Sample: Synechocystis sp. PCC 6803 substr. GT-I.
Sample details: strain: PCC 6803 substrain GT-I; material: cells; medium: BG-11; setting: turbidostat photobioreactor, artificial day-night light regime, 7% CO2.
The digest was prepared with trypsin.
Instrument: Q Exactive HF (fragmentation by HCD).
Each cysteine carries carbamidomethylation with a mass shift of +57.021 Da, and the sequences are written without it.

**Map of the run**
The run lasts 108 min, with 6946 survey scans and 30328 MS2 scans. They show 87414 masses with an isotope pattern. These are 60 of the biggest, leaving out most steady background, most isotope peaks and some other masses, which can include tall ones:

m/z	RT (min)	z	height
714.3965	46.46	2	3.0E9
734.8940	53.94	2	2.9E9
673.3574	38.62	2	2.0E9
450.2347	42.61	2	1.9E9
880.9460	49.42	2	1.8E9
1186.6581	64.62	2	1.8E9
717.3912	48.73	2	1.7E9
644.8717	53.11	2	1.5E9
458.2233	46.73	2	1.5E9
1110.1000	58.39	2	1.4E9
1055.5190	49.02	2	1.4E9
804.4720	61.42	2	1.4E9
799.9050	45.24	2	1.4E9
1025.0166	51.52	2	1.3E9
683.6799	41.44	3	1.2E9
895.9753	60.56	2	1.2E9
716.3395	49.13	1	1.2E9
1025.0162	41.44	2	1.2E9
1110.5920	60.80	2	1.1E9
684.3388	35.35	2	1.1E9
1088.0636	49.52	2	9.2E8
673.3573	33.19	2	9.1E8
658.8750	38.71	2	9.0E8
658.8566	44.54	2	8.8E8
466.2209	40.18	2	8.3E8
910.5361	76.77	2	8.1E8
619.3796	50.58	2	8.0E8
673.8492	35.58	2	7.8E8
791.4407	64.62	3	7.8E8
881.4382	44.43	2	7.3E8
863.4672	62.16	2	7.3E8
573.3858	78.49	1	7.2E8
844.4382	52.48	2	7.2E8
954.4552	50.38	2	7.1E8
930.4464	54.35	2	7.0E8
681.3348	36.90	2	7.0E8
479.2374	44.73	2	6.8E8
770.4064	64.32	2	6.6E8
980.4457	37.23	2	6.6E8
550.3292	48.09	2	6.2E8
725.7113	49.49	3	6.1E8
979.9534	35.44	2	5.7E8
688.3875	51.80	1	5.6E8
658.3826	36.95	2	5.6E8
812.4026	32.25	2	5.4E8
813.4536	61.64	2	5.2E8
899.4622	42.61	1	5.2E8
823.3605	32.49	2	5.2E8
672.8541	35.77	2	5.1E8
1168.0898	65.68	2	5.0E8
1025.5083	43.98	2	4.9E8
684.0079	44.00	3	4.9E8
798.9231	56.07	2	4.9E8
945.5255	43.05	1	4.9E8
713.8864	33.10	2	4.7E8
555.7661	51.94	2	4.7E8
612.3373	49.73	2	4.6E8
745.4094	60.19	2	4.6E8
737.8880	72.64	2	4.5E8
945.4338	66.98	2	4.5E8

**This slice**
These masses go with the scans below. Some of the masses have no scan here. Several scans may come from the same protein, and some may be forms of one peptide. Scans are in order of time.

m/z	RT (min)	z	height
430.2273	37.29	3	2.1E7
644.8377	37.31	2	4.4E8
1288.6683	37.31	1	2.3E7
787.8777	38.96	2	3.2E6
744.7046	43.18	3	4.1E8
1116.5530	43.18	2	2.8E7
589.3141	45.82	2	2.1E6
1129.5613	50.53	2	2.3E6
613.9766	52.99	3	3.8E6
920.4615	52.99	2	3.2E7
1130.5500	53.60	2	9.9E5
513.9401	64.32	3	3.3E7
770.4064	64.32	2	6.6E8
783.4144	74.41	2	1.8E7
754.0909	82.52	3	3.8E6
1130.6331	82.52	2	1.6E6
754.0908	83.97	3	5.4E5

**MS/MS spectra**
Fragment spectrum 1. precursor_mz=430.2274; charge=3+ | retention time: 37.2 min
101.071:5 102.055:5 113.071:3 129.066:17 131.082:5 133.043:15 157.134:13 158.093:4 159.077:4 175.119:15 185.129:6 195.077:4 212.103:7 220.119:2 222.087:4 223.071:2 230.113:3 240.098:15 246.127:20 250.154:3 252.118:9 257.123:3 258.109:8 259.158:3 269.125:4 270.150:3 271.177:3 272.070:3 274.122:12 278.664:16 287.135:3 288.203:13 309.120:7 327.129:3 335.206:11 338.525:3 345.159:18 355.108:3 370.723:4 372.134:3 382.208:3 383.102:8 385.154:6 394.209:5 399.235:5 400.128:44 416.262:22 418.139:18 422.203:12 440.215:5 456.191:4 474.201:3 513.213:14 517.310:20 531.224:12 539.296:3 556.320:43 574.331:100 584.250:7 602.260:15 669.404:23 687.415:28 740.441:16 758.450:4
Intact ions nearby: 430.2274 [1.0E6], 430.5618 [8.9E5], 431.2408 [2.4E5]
Matches:
#1 EQCLALGTQLR (prob. 0.99)
What each peak is:
101.071 5 Q immonium
102.055 5 a1
113.071 3 n/a
129.066 17 n/a
131.082 5 int. GT-CO
133.043 15 C(cam) immonium
157.134 13 int. LA-CO
158.093 4 y1-NH3
159.077 4 int. GT
175.119 15 y1
185.129 6 int. LA
195.077 4 n/a
212.103 7 n/a
220.119 2 n/a
222.087 4 n/a
223.071 2 n/a
230.113 3 a2
240.098 15 b2-H2O
246.127 20 int. CL-CO
250.154 3 y4-H2O^2+
252.118 9 n/a
257.123 3 n/a
258.109 8 b2
259.158 3 y4^2+
269.125 4 int. GTQ-H2O
270.150 3 n/a
271.177 3 y2-NH3
272.070 3 n/a
274.122 12 int. CL
278.664 16 y5-H2O^2+
287.135 3 int. GTQ
288.203 13 y2
309.120 7 n/a
327.129 3 n/a
335.206 11 y6-H2O^2+
338.525 3 n/a
345.159 18 int. CLA
355.108 3 n/a
370.723 4 y7-H2O^2+
372.134 3 n/a
382.208 3 n/a
383.102 8 n/a
385.154 6 n/a
394.209 5 n/a
399.235 5 y3-NH3
400.128 44 b3-H2O
416.262 22 y3
418.139 18 b3
422.203 12 n/a
440.215 5 n/a
456.191 4 n/a
474.201 3 n/a
513.213 14 b4-H2O
517.310 20 y4
531.224 12 b4
539.296 3 n/a
556.320 43 y5-H2O
574.331 100 y5
584.250 7 b5-H2O
602.260 15 b5
669.404 23 y6-H2O
687.415 28 y6
740.441 16 y7-H2O
758.450 4 y7

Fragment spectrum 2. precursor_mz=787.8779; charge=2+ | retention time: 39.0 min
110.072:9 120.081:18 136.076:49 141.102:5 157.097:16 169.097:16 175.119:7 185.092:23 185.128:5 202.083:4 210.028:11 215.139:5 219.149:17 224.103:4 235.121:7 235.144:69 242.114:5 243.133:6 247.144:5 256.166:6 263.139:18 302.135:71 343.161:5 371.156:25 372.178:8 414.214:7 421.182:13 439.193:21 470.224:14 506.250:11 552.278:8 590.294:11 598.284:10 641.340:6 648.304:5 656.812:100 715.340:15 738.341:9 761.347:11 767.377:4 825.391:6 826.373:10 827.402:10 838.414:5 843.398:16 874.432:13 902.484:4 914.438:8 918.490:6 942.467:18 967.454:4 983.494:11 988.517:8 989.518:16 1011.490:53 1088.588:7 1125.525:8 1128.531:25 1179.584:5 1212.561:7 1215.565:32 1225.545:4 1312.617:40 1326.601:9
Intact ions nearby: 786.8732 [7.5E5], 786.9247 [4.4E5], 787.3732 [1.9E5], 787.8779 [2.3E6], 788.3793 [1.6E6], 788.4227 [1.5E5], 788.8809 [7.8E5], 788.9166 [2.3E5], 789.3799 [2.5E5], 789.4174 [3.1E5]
Matches:
#1 VYPSGEVQYLHPAD (prob. 0.99)
What each peak is:
110.072 9 H immonium
120.081 18 n/a
136.076 49 Y immonium
141.102 5 int. PA-CO
157.097 16 int. PS-CO
169.097 16 int. PA
175.119 7 n/a
185.092 23 int. PS
185.128 5 n/a
202.083 4 n/a
210.028 11 n/a
215.139 5 n/a
219.149 17 n/a
224.103 4 int. PSG-H2O
235.121 7 int. HP
235.144 69 a2
242.114 5 int. PSG
243.133 6 n/a
247.144 5 n/a
256.166 6 n/a
263.139 18 b2
302.135 71 y3
343.161 5 n/a
371.156 25 int. PSGE
372.178 8 n/a
414.214 7 int. YLH
421.182 13 y4-H2O
439.193 21 y4
470.224 14 int. PSGEV
506.250 11 n/a
552.278 8 y5
590.294 11 n/a
598.284 10 int. PSGEVQ
641.340 6 n/a
648.304 5 y12-NH3^2+
656.812 100 y12^2+
715.340 15 y6
738.341 9 y13^2+
761.347 11 n/a
767.377 4 n/a
825.391 6 y7-H2O
826.373 10 y7-NH3
827.402 10 n/a
838.414 5 n/a
843.398 16 y7
874.432 13 n/a
902.484 4 n/a
914.438 8 n/a
918.490 6 n/a
942.467 18 y8
967.454 4 n/a
983.494 11 n/a
988.517 8 n/a
989.518 16 n/a
1011.490 53 n/a
1088.588 7 n/a
1125.525 8 n/a
1128.531 25 y10
1179.584 5 n/a
1212.561 7 n/a
1215.565 32 y11
1225.545 4 n/a
1312.617 40 y12
1326.601 9 n/a

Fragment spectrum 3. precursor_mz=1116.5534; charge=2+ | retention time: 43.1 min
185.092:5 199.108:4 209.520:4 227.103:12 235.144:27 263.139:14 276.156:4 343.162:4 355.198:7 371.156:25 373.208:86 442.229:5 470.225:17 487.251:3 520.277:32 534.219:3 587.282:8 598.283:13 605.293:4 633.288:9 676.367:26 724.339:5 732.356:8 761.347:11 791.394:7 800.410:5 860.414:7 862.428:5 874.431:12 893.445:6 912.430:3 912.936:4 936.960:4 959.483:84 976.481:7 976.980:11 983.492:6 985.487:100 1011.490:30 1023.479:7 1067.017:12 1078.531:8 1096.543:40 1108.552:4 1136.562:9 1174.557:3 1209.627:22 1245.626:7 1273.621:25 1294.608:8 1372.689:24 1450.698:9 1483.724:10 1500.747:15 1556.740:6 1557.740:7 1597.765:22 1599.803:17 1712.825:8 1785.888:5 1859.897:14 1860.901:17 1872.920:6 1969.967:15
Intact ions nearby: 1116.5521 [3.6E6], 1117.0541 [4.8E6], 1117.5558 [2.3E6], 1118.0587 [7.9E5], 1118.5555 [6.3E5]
Against scan 2, this peptide measures about 657.35 Da heavier. The peaks in common include that scan's b2. Moved by the same mass: scan 2's y3 to 959.483 (y9 here), y4 to 1096.543 (y10 here), y5 to 1209.627 (y11 here), y6 to 1372.689 (y12 here), y7 to 1500.747 (y13 here).
Matches:
#1 VYPSGEVQYLHPADGVFPEK (prob. 0.99)
What each peak is:
185.092 5 int. PS
199.108 4 int. PE-CO
209.520 4 n/a
227.103 12 int. PE
235.144 27 a2
263.139 14 b2
276.156 4 y2
343.162 4 int. ADGV
355.198 7 y3-H2O
371.156 25 int. PSGE
373.208 86 y3
442.229 5 n/a
470.225 17 int. PSGEV
487.251 3 n/a
520.277 32 y4
534.219 3 n/a
587.282 8 int. PADGVF
598.283 13 int. PSGEVQ
605.293 4 a6
633.288 9 b6
676.367 26 y6
724.339 5 n/a
732.356 8 b7
761.347 11 n/a
791.394 7 y7
800.410 5 y14^2+
860.414 7 b8
862.428 5 y8
874.431 12 n/a
893.445 6 y16^2+
912.430 3 n/a
912.936 4 n/a
936.960 4 y17^2+
959.483 84 y9
976.481 7 y18-H2O^2+
976.980 11 y18-NH3^2+
983.492 6 n/a
985.487 100 y18^2+
1011.490 30 n/a
1023.479 7 b9
1067.017 12 y19^2+
1078.531 8 y10-H2O
1096.543 40 y10
1108.552 4 n/a
1136.562 9 b10
1174.557 3 n/a
1209.627 22 y11
1245.626 7 a11
1273.621 25 b11
1294.608 8 n/a
1372.689 24 y12
1450.698 9 n/a
1483.724 10 y13-NH3
1500.747 15 y13
1556.740 6 b14
1557.740 7 b14 isotope
1597.765 22 n/a
1599.803 17 y14
1712.825 8 b16
1785.888 5 y16
1859.897 14 b17
1860.901 17 b17 isotope
1872.920 6 y17
1969.967 15 y18

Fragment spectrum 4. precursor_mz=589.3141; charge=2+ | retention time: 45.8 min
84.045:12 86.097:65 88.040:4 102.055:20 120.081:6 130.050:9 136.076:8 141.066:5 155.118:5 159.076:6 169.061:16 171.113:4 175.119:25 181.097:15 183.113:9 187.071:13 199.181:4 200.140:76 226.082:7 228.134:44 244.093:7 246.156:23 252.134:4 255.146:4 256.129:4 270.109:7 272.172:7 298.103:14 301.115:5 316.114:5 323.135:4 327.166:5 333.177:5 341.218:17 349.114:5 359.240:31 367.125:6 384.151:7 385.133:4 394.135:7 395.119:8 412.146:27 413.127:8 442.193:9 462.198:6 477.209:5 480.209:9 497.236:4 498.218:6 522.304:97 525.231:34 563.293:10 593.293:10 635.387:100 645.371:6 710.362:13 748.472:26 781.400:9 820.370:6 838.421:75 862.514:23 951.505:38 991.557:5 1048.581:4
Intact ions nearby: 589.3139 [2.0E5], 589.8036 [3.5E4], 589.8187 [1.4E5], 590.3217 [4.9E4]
Matches:
#1 EGENLLYLAR (prob. 0.99)
What each peak is:
84.045 12 E-H2O immonium
86.097 65 L/I immonium
88.040 4 n/a
102.055 20 a1
120.081 6 n/a
130.050 9 n/a
136.076 8 Y immonium
141.066 5 n/a
155.118 5 n/a
159.076 6 a2
169.061 16 b2-H2O
171.113 4 n/a
175.119 25 y1
181.097 15 n/a
183.113 9 n/a
187.071 13 b2
199.181 4 n/a
200.140 76 int. NL-CO
226.082 7 int. EN-H2O
228.134 44 int. NL
244.093 7 int. EN
246.156 23 y2
252.134 4 n/a
255.146 4 n/a
256.129 4 n/a
270.109 7 n/a
272.172 7 n/a
298.103 14 b3-H2O
301.115 5 int. GEN
316.114 5 b3
323.135 4 n/a
327.166 5 n/a
333.177 5 n/a
341.218 17 int. NLL
349.114 5 n/a
359.240 31 y3
367.125 6 n/a
384.151 7 n/a
385.133 4 n/a
394.135 7 n/a
395.119 8 n/a
412.146 27 b4-H2O
413.127 8 b4-NH3
442.193 9 n/a
462.198 6 n/a
477.209 5 n/a
480.209 9 n/a
497.236 4 n/a
498.218 6 n/a
522.304 97 y4
525.231 34 b5-H2O
563.293 10 n/a
593.293 10 n/a
635.387 100 y5
645.371 6 n/a
710.362 13 n/a
748.472 26 y6
781.400 9 n/a
820.370 6 n/a
838.421 75 n/a
862.514 23 y7
951.505 38 n/a
991.557 5 y8
1048.581 4 y9

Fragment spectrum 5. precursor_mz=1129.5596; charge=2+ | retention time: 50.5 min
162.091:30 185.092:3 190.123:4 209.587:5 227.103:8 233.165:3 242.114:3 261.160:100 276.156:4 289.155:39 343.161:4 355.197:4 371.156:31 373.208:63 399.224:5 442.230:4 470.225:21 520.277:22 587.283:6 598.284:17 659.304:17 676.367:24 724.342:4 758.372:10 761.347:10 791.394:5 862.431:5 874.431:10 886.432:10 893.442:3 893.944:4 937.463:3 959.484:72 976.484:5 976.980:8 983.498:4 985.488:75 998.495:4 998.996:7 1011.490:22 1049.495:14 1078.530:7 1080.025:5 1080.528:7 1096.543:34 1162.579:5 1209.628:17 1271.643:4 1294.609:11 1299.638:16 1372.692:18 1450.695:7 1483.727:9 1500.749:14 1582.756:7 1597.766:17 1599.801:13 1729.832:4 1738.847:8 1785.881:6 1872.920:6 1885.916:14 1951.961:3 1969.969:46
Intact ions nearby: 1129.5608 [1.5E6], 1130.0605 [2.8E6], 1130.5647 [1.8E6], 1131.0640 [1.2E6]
Relative to scan 3, the neutral mass is about 26.01 Da heavier. Recurring here: scan 3's y11, y12, y13, y16, y16^2+, y17, y18 and y18^2+. Shifted by that mass: scan 3's b2 to 289.155, b6 to 659.304, b7 to 758.372, b8 to 886.432, b9 to 1049.495.
Matches:
#1 (+26)-VYPSGEVQYLHPADGVFPEK (prob. 0.50)
What each peak is:
162.091 30 n/a
185.092 3 int. PS
190.123 4 n/a
209.587 5 n/a
227.103 8 int. PE
233.165 3 n/a
242.114 3 int. PSG
261.160 100 a2
276.156 4 y2
289.155 39 b2
343.161 4 int. ADGV
355.197 4 y3-H2O
371.156 31 int. PSGE
373.208 63 y3
399.224 5 n/a
442.230 4 n/a
470.225 21 int. PSGEV
520.277 22 y4
587.283 6 int. PADGVF
598.284 17 int. PSGEVQ
659.304 17 b6
676.367 24 y6
724.342 4 n/a
758.372 10 b7
761.347 10 n/a
791.394 5 y7
862.431 5 y8
874.431 10 n/a
886.432 10 b8
893.442 3 y16^2+
893.944 4 y16^2+ isotope
937.463 3 n/a
959.484 72 y9
976.484 5 y18-H2O^2+
976.980 8 y18-NH3^2+
983.498 4 n/a
985.488 75 y18^2+
998.495 4 n/a
998.996 7 n/a
1011.490 22 n/a
1049.495 14 b9
1078.530 7 y10-H2O
1080.025 5 n/a
1080.528 7 n/a
1096.543 34 y10
1162.579 5 b10
1209.628 17 y11
1271.643 4 a11
1294.609 11 n/a
1299.638 16 b11
1372.692 18 y12
1450.695 7 b13-NH3
1483.727 9 y13-NH3
1500.749 14 y13
1582.756 7 b14
1597.766 17 n/a
1599.801 13 n/a
1729.832 4 n/a
1738.847 8 b16
1785.881 6 y16
1872.920 6 y17
1885.916 14 b17
1951.961 3 y18-H2O
1969.969 46 y18

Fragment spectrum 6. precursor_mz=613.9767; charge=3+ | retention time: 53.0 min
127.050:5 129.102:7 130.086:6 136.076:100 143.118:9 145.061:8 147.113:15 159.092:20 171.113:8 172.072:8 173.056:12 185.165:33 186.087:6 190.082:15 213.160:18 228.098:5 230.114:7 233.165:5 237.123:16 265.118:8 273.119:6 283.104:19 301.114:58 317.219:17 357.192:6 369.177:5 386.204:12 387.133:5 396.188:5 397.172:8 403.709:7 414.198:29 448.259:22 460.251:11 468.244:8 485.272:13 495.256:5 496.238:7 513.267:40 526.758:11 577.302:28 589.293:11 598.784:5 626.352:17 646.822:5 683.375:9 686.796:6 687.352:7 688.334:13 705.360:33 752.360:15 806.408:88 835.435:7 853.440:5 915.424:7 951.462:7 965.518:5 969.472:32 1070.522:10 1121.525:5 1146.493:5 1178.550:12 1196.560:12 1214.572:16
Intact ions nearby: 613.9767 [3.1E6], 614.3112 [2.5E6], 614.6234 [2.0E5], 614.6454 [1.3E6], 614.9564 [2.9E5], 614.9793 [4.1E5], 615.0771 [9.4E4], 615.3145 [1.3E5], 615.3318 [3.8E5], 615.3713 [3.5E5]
Matches:
#1 N(deam)GQIVIGSTYTQEMGLK (prob. 0.95)
What each peak is:
127.050 5 n/a
129.102 7 y1-H2O
130.086 6 y1-NH3
136.076 100 Y immonium
143.118 9 int. IG-CO
145.061 8 a2
147.113 15 y1
159.092 20 n/a
171.113 8 int. IG
172.072 8 n/a
173.056 12 b2
185.165 33 int. IV-CO
186.087 6 int. GQ
190.082 15 n/a
213.160 18 int. IV
228.098 5 n/a
230.114 7 int. TQ
233.165 5 n/a
237.123 16 int. TY-CO
265.118 8 int. TY
273.119 6 a3
283.104 19 b3-H2O
301.114 58 b3
317.219 17 y3
357.192 6 n/a
369.177 5 n/a
386.204 12 a4
387.133 5 n/a
396.188 5 b4-H2O
397.172 8 b4-NH3
403.709 7 y7^2+
414.198 29 b4
448.259 22 y4
460.251 11 n/a
468.244 8 n/a
485.272 13 a5
495.256 5 b5-H2O
496.238 7 b5-NH3
513.267 40 b5
526.758 11 y9-H2O^2+
577.302 28 y5
589.293 11 n/a
598.784 5 y11-H2O^2+
626.352 17 b6
646.822 5 n/a
683.375 9 b7
686.796 6 n/a
687.352 7 y6-H2O
688.334 13 y6-NH3
705.360 33 y6
752.360 15 n/a
806.408 88 y7
835.435 7 n/a
853.440 5 b9-H2O
915.424 7 n/a
951.462 7 y8-H2O
965.518 5 n/a
969.472 32 y8
1070.522 10 y9
1121.525 5 n/a
1146.493 5 n/a
1178.550 12 n/a
1196.560 12 y11-H2O
1214.572 16 y11

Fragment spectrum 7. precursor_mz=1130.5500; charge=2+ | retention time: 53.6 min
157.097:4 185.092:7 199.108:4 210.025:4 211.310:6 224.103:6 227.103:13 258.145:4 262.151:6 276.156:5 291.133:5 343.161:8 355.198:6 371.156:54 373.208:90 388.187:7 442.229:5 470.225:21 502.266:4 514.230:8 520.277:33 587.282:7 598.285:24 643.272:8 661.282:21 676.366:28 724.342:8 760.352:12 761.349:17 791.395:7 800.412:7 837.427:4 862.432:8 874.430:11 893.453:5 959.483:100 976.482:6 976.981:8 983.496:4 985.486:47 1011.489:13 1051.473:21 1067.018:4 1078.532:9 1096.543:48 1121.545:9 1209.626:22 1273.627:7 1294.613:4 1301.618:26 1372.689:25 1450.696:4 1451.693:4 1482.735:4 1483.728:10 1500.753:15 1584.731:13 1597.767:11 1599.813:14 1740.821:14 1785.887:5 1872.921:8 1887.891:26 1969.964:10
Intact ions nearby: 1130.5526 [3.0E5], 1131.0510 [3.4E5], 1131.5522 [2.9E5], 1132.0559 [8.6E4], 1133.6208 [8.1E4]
Against scan 3, this peptide measures about 27.99 Da heavier. Recurring here: that scan's y14, y14^2+, y16, y16^2+, y17, y18, y18^2+ and y19^2+. Shifted by that mass: scan 3's b2 to 291.133, b6 to 661.282, b7 to 760.352, b9 to 1051.473, b11 to 1301.618.
Matches:
#1 (fo)-VYPSGEVQYLHPADGVFPEK (prob. 0.85)
What each peak is:
157.097 4 int. GV
185.092 7 int. PS
199.108 4 int. PE-CO
210.025 4 n/a
211.310 6 n/a
224.103 6 n/a
227.103 13 int. PE
258.145 4 y2-H2O
262.151 6 n/a
276.156 5 y2
291.133 5 b2
343.161 8 int. ADGV
355.198 6 y3-H2O
371.156 54 int. PSGE
373.208 90 y3
388.187 7 b3
442.229 5 n/a
470.225 21 int. PSGEV
502.266 4 y4-H2O
514.230 8 b5-H2O
520.277 33 y4
587.282 7 int. PADGVF
598.285 24 int. PSGEVQ
643.272 8 b6-H2O
661.282 21 b6
676.366 28 y6
724.342 8 n/a
760.352 12 b7
761.349 17 n/a
791.395 7 y7
800.412 7 y14^2+
837.427 4 n/a
862.432 8 y8
874.430 11 n/a
893.453 5 y16^2+
959.483 100 y9
976.482 6 y18-H2O^2+
976.981 8 y18-NH3^2+
983.496 4 n/a
985.486 47 y18^2+
1011.489 13 n/a
1051.473 21 b9
1067.018 4 y19^2+
1078.532 9 y10-H2O
1096.543 48 y10
1121.545 9 prec-H2O^2+
1209.626 22 y11
1273.627 7 a11
1294.613 4 n/a
1301.618 26 b11
1372.689 25 y12
1450.696 4 n/a
1451.693 4 b13-H2O
1482.735 4 y13-H2O
1483.728 10 y13-NH3
1500.753 15 y13
1584.731 13 b14
1597.767 11 n/a
1599.813 14 y14
1740.821 14 b16
1785.887 5 y16
1872.921 8 y17
1887.891 26 b17
1969.964 10 y18

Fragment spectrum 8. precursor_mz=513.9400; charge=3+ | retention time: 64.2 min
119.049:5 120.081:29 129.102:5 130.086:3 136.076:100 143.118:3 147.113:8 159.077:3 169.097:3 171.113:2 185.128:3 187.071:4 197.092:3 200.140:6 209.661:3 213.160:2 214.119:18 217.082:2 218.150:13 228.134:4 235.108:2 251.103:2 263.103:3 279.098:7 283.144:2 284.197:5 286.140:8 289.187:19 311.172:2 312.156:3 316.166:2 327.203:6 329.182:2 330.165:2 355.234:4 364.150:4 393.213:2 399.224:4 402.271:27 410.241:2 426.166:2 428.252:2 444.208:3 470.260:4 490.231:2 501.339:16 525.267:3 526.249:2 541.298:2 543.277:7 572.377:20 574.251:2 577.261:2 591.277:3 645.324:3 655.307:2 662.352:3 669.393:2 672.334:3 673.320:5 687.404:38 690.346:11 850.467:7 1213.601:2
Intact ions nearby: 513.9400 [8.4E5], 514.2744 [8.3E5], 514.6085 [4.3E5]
Matches:
#1 VNLTDFYDAVLAAK (prob. 0.99)
What each peak is:
119.049 5 n/a
120.081 29 F immonium
129.102 5 y1-H2O
130.086 3 y1-NH3
136.076 100 Y immonium
143.118 3 int. AV-CO
147.113 8 y1
159.077 3 int. DA-CO
169.097 3 n/a
171.113 2 int. AV
185.128 3 int. LA
187.071 4 int. DA
197.092 3 b2-NH3
200.140 6 y2-H2O
209.661 3 n/a
213.160 2 int. VL
214.119 18 b2
217.082 2 int. TD
218.150 13 y2
228.134 4 int. NL
235.108 2 int. DF-CO
251.103 2 int. YD-CO
263.103 3 int. DF
279.098 7 int. YD
283.144 2 n/a
284.197 5 int. AVL
286.140 8 int. DAV
289.187 19 y3
311.172 2 int. NLT-H2O
312.156 3 int. LTD-H2O
316.166 2 n/a
327.203 6 b3
329.182 2 int. NLT
330.165 2 int. LTD
355.234 4 int. AVLA
364.150 4 int. TDF
393.213 2 n/a
399.224 4 int. DAVL
402.271 27 y4
410.241 2 b4-H2O
426.166 2 int. DFY
428.252 2 b4
444.208 3 int. NLTD
470.260 4 n/a
490.231 2 n/a
501.339 16 y5
525.267 3 b5-H2O
526.249 2 b5-NH3
541.298 2 n/a
543.277 7 b5
572.377 20 y6
574.251 2 n/a
577.261 2 n/a
591.277 3 n/a
645.324 3 n/a
655.307 2 n/a
662.352 3 a6
669.393 2 y7-H2O
672.334 3 b6-H2O
673.320 5 b6-NH3
687.404 38 y7
690.346 11 b6
850.467 7 y8
1213.601 2 y11

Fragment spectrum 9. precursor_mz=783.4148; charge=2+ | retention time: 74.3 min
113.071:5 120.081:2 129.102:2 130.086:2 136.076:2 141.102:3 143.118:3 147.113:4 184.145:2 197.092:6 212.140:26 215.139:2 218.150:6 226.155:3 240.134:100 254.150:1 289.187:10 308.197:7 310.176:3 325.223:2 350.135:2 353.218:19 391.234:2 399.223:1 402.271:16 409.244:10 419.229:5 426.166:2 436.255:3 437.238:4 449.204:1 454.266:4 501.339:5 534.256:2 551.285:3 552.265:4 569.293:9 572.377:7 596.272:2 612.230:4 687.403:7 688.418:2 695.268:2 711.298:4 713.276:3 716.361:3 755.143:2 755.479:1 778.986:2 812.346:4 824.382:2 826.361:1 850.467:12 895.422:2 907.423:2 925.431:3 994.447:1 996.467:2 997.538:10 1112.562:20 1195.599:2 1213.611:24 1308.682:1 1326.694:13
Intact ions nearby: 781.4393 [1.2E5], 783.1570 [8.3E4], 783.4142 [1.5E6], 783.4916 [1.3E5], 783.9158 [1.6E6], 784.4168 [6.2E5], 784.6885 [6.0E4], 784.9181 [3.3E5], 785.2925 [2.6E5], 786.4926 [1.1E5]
Compared with scan 8, this peptide measures about 26.02 Da heavier. Shared peaks include that scan's y2, y3, y4, y5, y6, y7, y8 and y11. Shifted by that mass: that scan's b2 to 240.134, b3 to 353.218, b4 to 454.266, b5 to 569.293, b6 to 716.361.
Matches:
#1 (+26)-VNLTDFYDAVLAAK (prob. 0.75)
What each peak is:
113.071 5 n/a
120.081 2 F immonium
129.102 2 y1-H2O
130.086 2 y1-NH3
136.076 2 Y immonium
141.102 3 n/a
143.118 3 n/a
147.113 4 y1
184.145 2 n/a
197.092 6 n/a
212.140 26 a2
215.139 2 int. LT
218.150 6 y2
226.155 3 n/a
240.134 100 b2
254.150 1 n/a
289.187 10 y3
308.197 7 n/a
310.176 3 n/a
325.223 2 a3
350.135 2 int. YDA
353.218 19 b3
391.234 2 n/a
399.223 1 int. DAVL
402.271 16 y4
409.244 10 n/a
419.229 5 n/a
426.166 2 int. DFY
436.255 3 b4-H2O
437.238 4 b4-NH3
449.204 1 int. YDAV
454.266 4 b4
501.339 5 y5
534.256 2 n/a
551.285 3 b5-H2O
552.265 4 b5-NH3
569.293 9 b5
572.377 7 y6
596.272 2 n/a
612.230 4 n/a
687.403 7 y7
688.418 2 n/a
695.268 2 n/a
711.298 4 n/a
713.276 3 n/a
716.361 3 b6
755.143 2 n/a
755.479 1 n/a
778.986 2 n/a
812.346 4 n/a
824.382 2 n/a
826.361 1 n/a
850.467 12 y8
895.422 2 n/a
907.423 2 n/a
925.431 3 n/a
994.447 1 b8
996.467 2 n/a
997.538 10 y9
1112.562 20 y10
1195.599 2 y11-H2O
1213.611 24 y11
1308.682 1 y12-H2O
1326.694 13 y12

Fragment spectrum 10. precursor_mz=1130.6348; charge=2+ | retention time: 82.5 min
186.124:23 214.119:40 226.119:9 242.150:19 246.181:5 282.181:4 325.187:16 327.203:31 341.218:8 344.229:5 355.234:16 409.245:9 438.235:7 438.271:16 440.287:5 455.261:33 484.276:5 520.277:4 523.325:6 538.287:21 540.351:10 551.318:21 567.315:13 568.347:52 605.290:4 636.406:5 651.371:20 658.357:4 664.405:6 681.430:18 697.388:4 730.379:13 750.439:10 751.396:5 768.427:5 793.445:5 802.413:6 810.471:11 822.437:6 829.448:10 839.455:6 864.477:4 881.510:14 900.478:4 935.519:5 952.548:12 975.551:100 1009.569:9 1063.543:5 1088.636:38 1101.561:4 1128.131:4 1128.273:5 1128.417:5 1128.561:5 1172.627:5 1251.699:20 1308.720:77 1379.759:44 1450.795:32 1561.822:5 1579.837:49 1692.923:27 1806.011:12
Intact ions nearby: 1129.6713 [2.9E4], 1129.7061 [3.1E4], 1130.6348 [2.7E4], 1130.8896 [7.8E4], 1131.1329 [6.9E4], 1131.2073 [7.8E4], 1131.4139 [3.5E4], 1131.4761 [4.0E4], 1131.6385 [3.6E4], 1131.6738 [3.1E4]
Matches:
#1 NVLQLIEAAGYLPQVIEYVK (prob. 0.99)
What each peak is:
186.124 23 a2
214.119 40 b2
226.119 9 int. PQ
242.150 19 int. LQ
246.181 5 y2
282.181 4 n/a
325.187 16 int. PQV
327.203 31 b3
341.218 8 int. VLQ
344.229 5 n/a
355.234 16 int. LQL
409.245 9 y3
438.235 7 b4-NH3
438.271 16 int. LPQV
440.287 5 n/a
455.261 33 b4
484.276 5 int. QLIE
520.277 4 y4-H2O
523.325 6 n/a
538.287 21 y4
540.351 10 a5
551.318 21 b5-NH3
567.315 13 int. PQVIE
568.347 52 b5
605.290 4 n/a
636.406 5 n/a
651.371 20 y5
658.357 4 n/a
664.405 6 b6-NH3
681.430 18 b6
697.388 4 n/a
730.379 13 int. PQVIEY
750.439 10 y6
751.396 5 n/a
768.427 5 n/a
793.445 5 b7-NH3
802.413 6 n/a
810.471 11 b7
822.437 6 n/a
829.448 10 n/a
839.455 6 n/a
864.477 4 b8-NH3
881.510 14 b8
900.478 4 n/a
935.519 5 b9-NH3
952.548 12 b9
975.551 100 y8
1009.569 9 b10
1063.543 5 n/a
1088.636 38 y9
1101.561 4 n/a
1128.131 4 n/a
1128.273 5 n/a
1128.417 5 n/a
1128.561 5 n/a
1172.627 5 b11
1251.699 20 y10
1308.720 77 y11
1379.759 44 y12
1450.795 32 y13
1561.822 5 y14-H2O
1579.837 49 y14
1692.923 27 y15
1806.011 12 y16

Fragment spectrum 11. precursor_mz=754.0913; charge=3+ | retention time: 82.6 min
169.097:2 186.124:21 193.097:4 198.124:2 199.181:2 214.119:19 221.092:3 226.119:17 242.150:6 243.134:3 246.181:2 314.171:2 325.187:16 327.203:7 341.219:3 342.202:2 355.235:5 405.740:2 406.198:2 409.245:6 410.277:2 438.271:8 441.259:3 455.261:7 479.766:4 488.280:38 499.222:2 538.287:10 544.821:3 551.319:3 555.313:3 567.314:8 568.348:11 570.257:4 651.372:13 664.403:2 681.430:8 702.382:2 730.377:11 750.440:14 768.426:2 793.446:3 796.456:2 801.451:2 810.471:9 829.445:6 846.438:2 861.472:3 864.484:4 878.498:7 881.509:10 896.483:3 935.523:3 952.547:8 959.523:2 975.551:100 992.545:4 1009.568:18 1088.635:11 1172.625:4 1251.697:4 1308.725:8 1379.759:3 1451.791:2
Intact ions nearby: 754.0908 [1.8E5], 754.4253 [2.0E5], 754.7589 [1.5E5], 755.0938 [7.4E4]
Same neutral mass as scan 10, at another charge and at about the same time. The peaks in common include that scan's y4, y5, y6, y8, y9, y10, y11 and y12.
Matches:
#1 NVLQLIEAAGYLPQVIEYVK (prob. 0.99)
What each peak is:
169.097 2 n/a
186.124 21 a2
193.097 4 int. GY-CO
198.124 2 int. PQ-CO
199.181 2 n/a
214.119 19 b2
221.092 3 int. GY
226.119 17 int. PQ
242.150 6 int. LQ
243.134 3 int. IE
246.181 2 y2
314.171 2 int. IEA
325.187 16 int. PQV
327.203 7 b3
341.219 3 int. VLQ
342.202 2 int. VIE
355.235 5 int. LQL
405.740 2 n/a
406.198 2 int. IEY
409.245 6 y3
410.277 2 n/a
438.271 8 int. LPQV
441.259 3 n/a
455.261 7 b4
479.766 4 y8-NH3^2+
488.280 38 y8^2+
499.222 2 n/a
538.287 10 y4
544.821 3 y9^2+
551.319 3 b5-NH3
555.313 3 n/a
567.314 8 int. PQVIE
568.348 11 b5
570.257 4 n/a
651.372 13 y5
664.403 2 b6-NH3
681.430 8 b6
702.382 2 n/a
730.377 11 int. PQVIEY
750.440 14 y6
768.426 2 n/a
793.446 3 b7-NH3
796.456 2 n/a
801.451 2 n/a
810.471 9 b7
829.445 6 n/a
846.438 2 n/a
861.472 3 y7-NH3
864.484 4 b8-NH3
878.498 7 y7
881.509 10 b8
896.483 3 n/a
935.523 3 b9-NH3
952.547 8 b9
959.523 2 n/a
975.551 100 y8
992.545 4 b10-NH3
1009.568 18 b10
1088.635 11 y9
1172.625 4 b11
1251.697 4 y10
1308.725 8 y11
1379.759 3 y12
1451.791 2 n/a

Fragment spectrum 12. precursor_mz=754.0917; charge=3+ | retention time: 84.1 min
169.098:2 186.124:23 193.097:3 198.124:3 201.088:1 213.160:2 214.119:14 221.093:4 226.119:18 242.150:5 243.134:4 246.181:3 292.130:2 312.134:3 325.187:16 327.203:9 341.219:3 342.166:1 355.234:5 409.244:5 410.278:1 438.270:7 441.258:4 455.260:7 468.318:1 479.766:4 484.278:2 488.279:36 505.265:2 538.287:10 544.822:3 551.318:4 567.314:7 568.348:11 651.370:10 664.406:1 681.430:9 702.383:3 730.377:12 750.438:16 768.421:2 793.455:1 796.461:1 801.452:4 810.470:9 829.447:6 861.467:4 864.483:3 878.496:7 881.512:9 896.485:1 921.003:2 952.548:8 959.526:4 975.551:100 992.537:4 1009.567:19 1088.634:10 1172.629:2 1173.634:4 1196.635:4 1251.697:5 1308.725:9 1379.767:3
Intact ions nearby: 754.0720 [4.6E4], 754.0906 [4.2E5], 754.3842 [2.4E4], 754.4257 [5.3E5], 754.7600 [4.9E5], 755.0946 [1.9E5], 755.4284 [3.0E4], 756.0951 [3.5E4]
Same precursor as scan 11, but 2 min later. The peaks in common include that scan's y7, y8, y8^2+, y9, y9^2+, y10, y11 and y12.
Matches:
#1 NVLQLIEAAGYLPQVIEYVK (prob. 0.99)
What each peak is:
169.098 2 n/a
186.124 23 a2
193.097 3 int. GY-CO
198.124 3 int. PQ-CO
201.088 1 int. EA
213.160 2 int. VL
214.119 14 b2
221.093 4 int. GY
226.119 18 int. PQ
242.150 5 int. LQ
243.134 4 int. IE
246.181 3 y2
292.130 2 int. AGY
312.134 3 n/a
325.187 16 int. PQV
327.203 9 b3
341.219 3 int. VLQ
342.166 1 n/a
355.234 5 int. LQL
409.244 5 y3
410.278 1 n/a
438.270 7 int. LPQV
441.258 4 n/a
455.260 7 b4
468.318 1 int. LQLI
479.766 4 y8-NH3^2+
484.278 2 int. QLIE
488.279 36 y8^2+
505.265 2 int. VIEY
538.287 10 y4
544.822 3 y9^2+
551.318 4 b5-NH3
567.314 7 int. PQVIE
568.348 11 b5
651.370 10 y5
664.406 1 b6-NH3
681.430 9 b6
702.383 3 n/a
730.377 12 int. PQVIEY
750.438 16 y6
768.421 2 n/a
793.455 1 b7-NH3
796.461 1 n/a
801.452 4 n/a
810.470 9 b7
829.447 6 n/a
861.467 4 y7-NH3
864.483 3 b8-NH3
878.496 7 y7
881.512 9 b8
896.485 1 n/a
921.003 2 n/a
952.548 8 b9
959.526 4 n/a
975.551 100 y8
992.537 4 b10-NH3
1009.567 19 b10
1088.634 10 y9
1172.629 2 b11
1173.634 4 n/a
1196.635 4 n/a
1251.697 5 y10
1308.725 9 y11
1379.767 3 y12

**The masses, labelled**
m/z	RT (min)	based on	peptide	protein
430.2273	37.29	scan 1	EQCLALGTQLR	psaD
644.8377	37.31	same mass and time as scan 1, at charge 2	EQCLALGTQLR	psaD
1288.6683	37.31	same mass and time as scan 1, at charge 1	EQCLALGTQLR	psaD
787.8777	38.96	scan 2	VYPSGEVQYLHPAD	psaD
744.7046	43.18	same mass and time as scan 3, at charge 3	VYPSGEVQYLHPADGVFPEK	psaD
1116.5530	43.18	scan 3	VYPSGEVQYLHPADGVFPEK	psaD
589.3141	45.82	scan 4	EGENLLYLAR	psaD
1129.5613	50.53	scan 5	(+26)-VYPSGEVQYLHPADGVFPEK (uncertain)	psaD, if the peptide is right
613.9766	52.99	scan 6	N(deam)GQIVIGSTYTQEMGLK	Sll0359 protein (P74426)
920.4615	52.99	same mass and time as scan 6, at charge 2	N(deam)GQIVIGSTYTQEMGLK	Sll0359 protein (P74426)
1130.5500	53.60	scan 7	(fo)-VYPSGEVQYLHPADGVFPEK	psaD
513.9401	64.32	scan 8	VNLTDFYDAVLAAK	Sll0359 protein (P74426)
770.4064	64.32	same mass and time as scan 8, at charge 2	VNLTDFYDAVLAAK	Sll0359 protein (P74426)
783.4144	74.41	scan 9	(+26)-VNLTDFYDAVLAAK (uncertain)	Sll0359 protein (P74426), if the peptide is right
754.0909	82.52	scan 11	NVLQLIEAAGYLPQVIEYVK	arsI1 (or a close relative)
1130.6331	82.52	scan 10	NVLQLIEAAGYLPQVIEYVK	arsI1 (or a close relative)
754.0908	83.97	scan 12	NVLQLIEAAGYLPQVIEYVK	arsI1 (or a close relative)

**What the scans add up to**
- Scans 1, 2, 3, 4 and 7: 4 peptides of Photosystem I reaction center subunit II (psaD, P19569). These scans cover residues 52-61, 63-73 and 88-107 of its 141 residues. Scan 5 may belong here too.
- Scans 6 and 8: 2 peptides of Sll0359 protein (sll0359, P74426). These scans cover residues 72-85 and 111-127 of its 155 residues. Scan 9 may belong here too.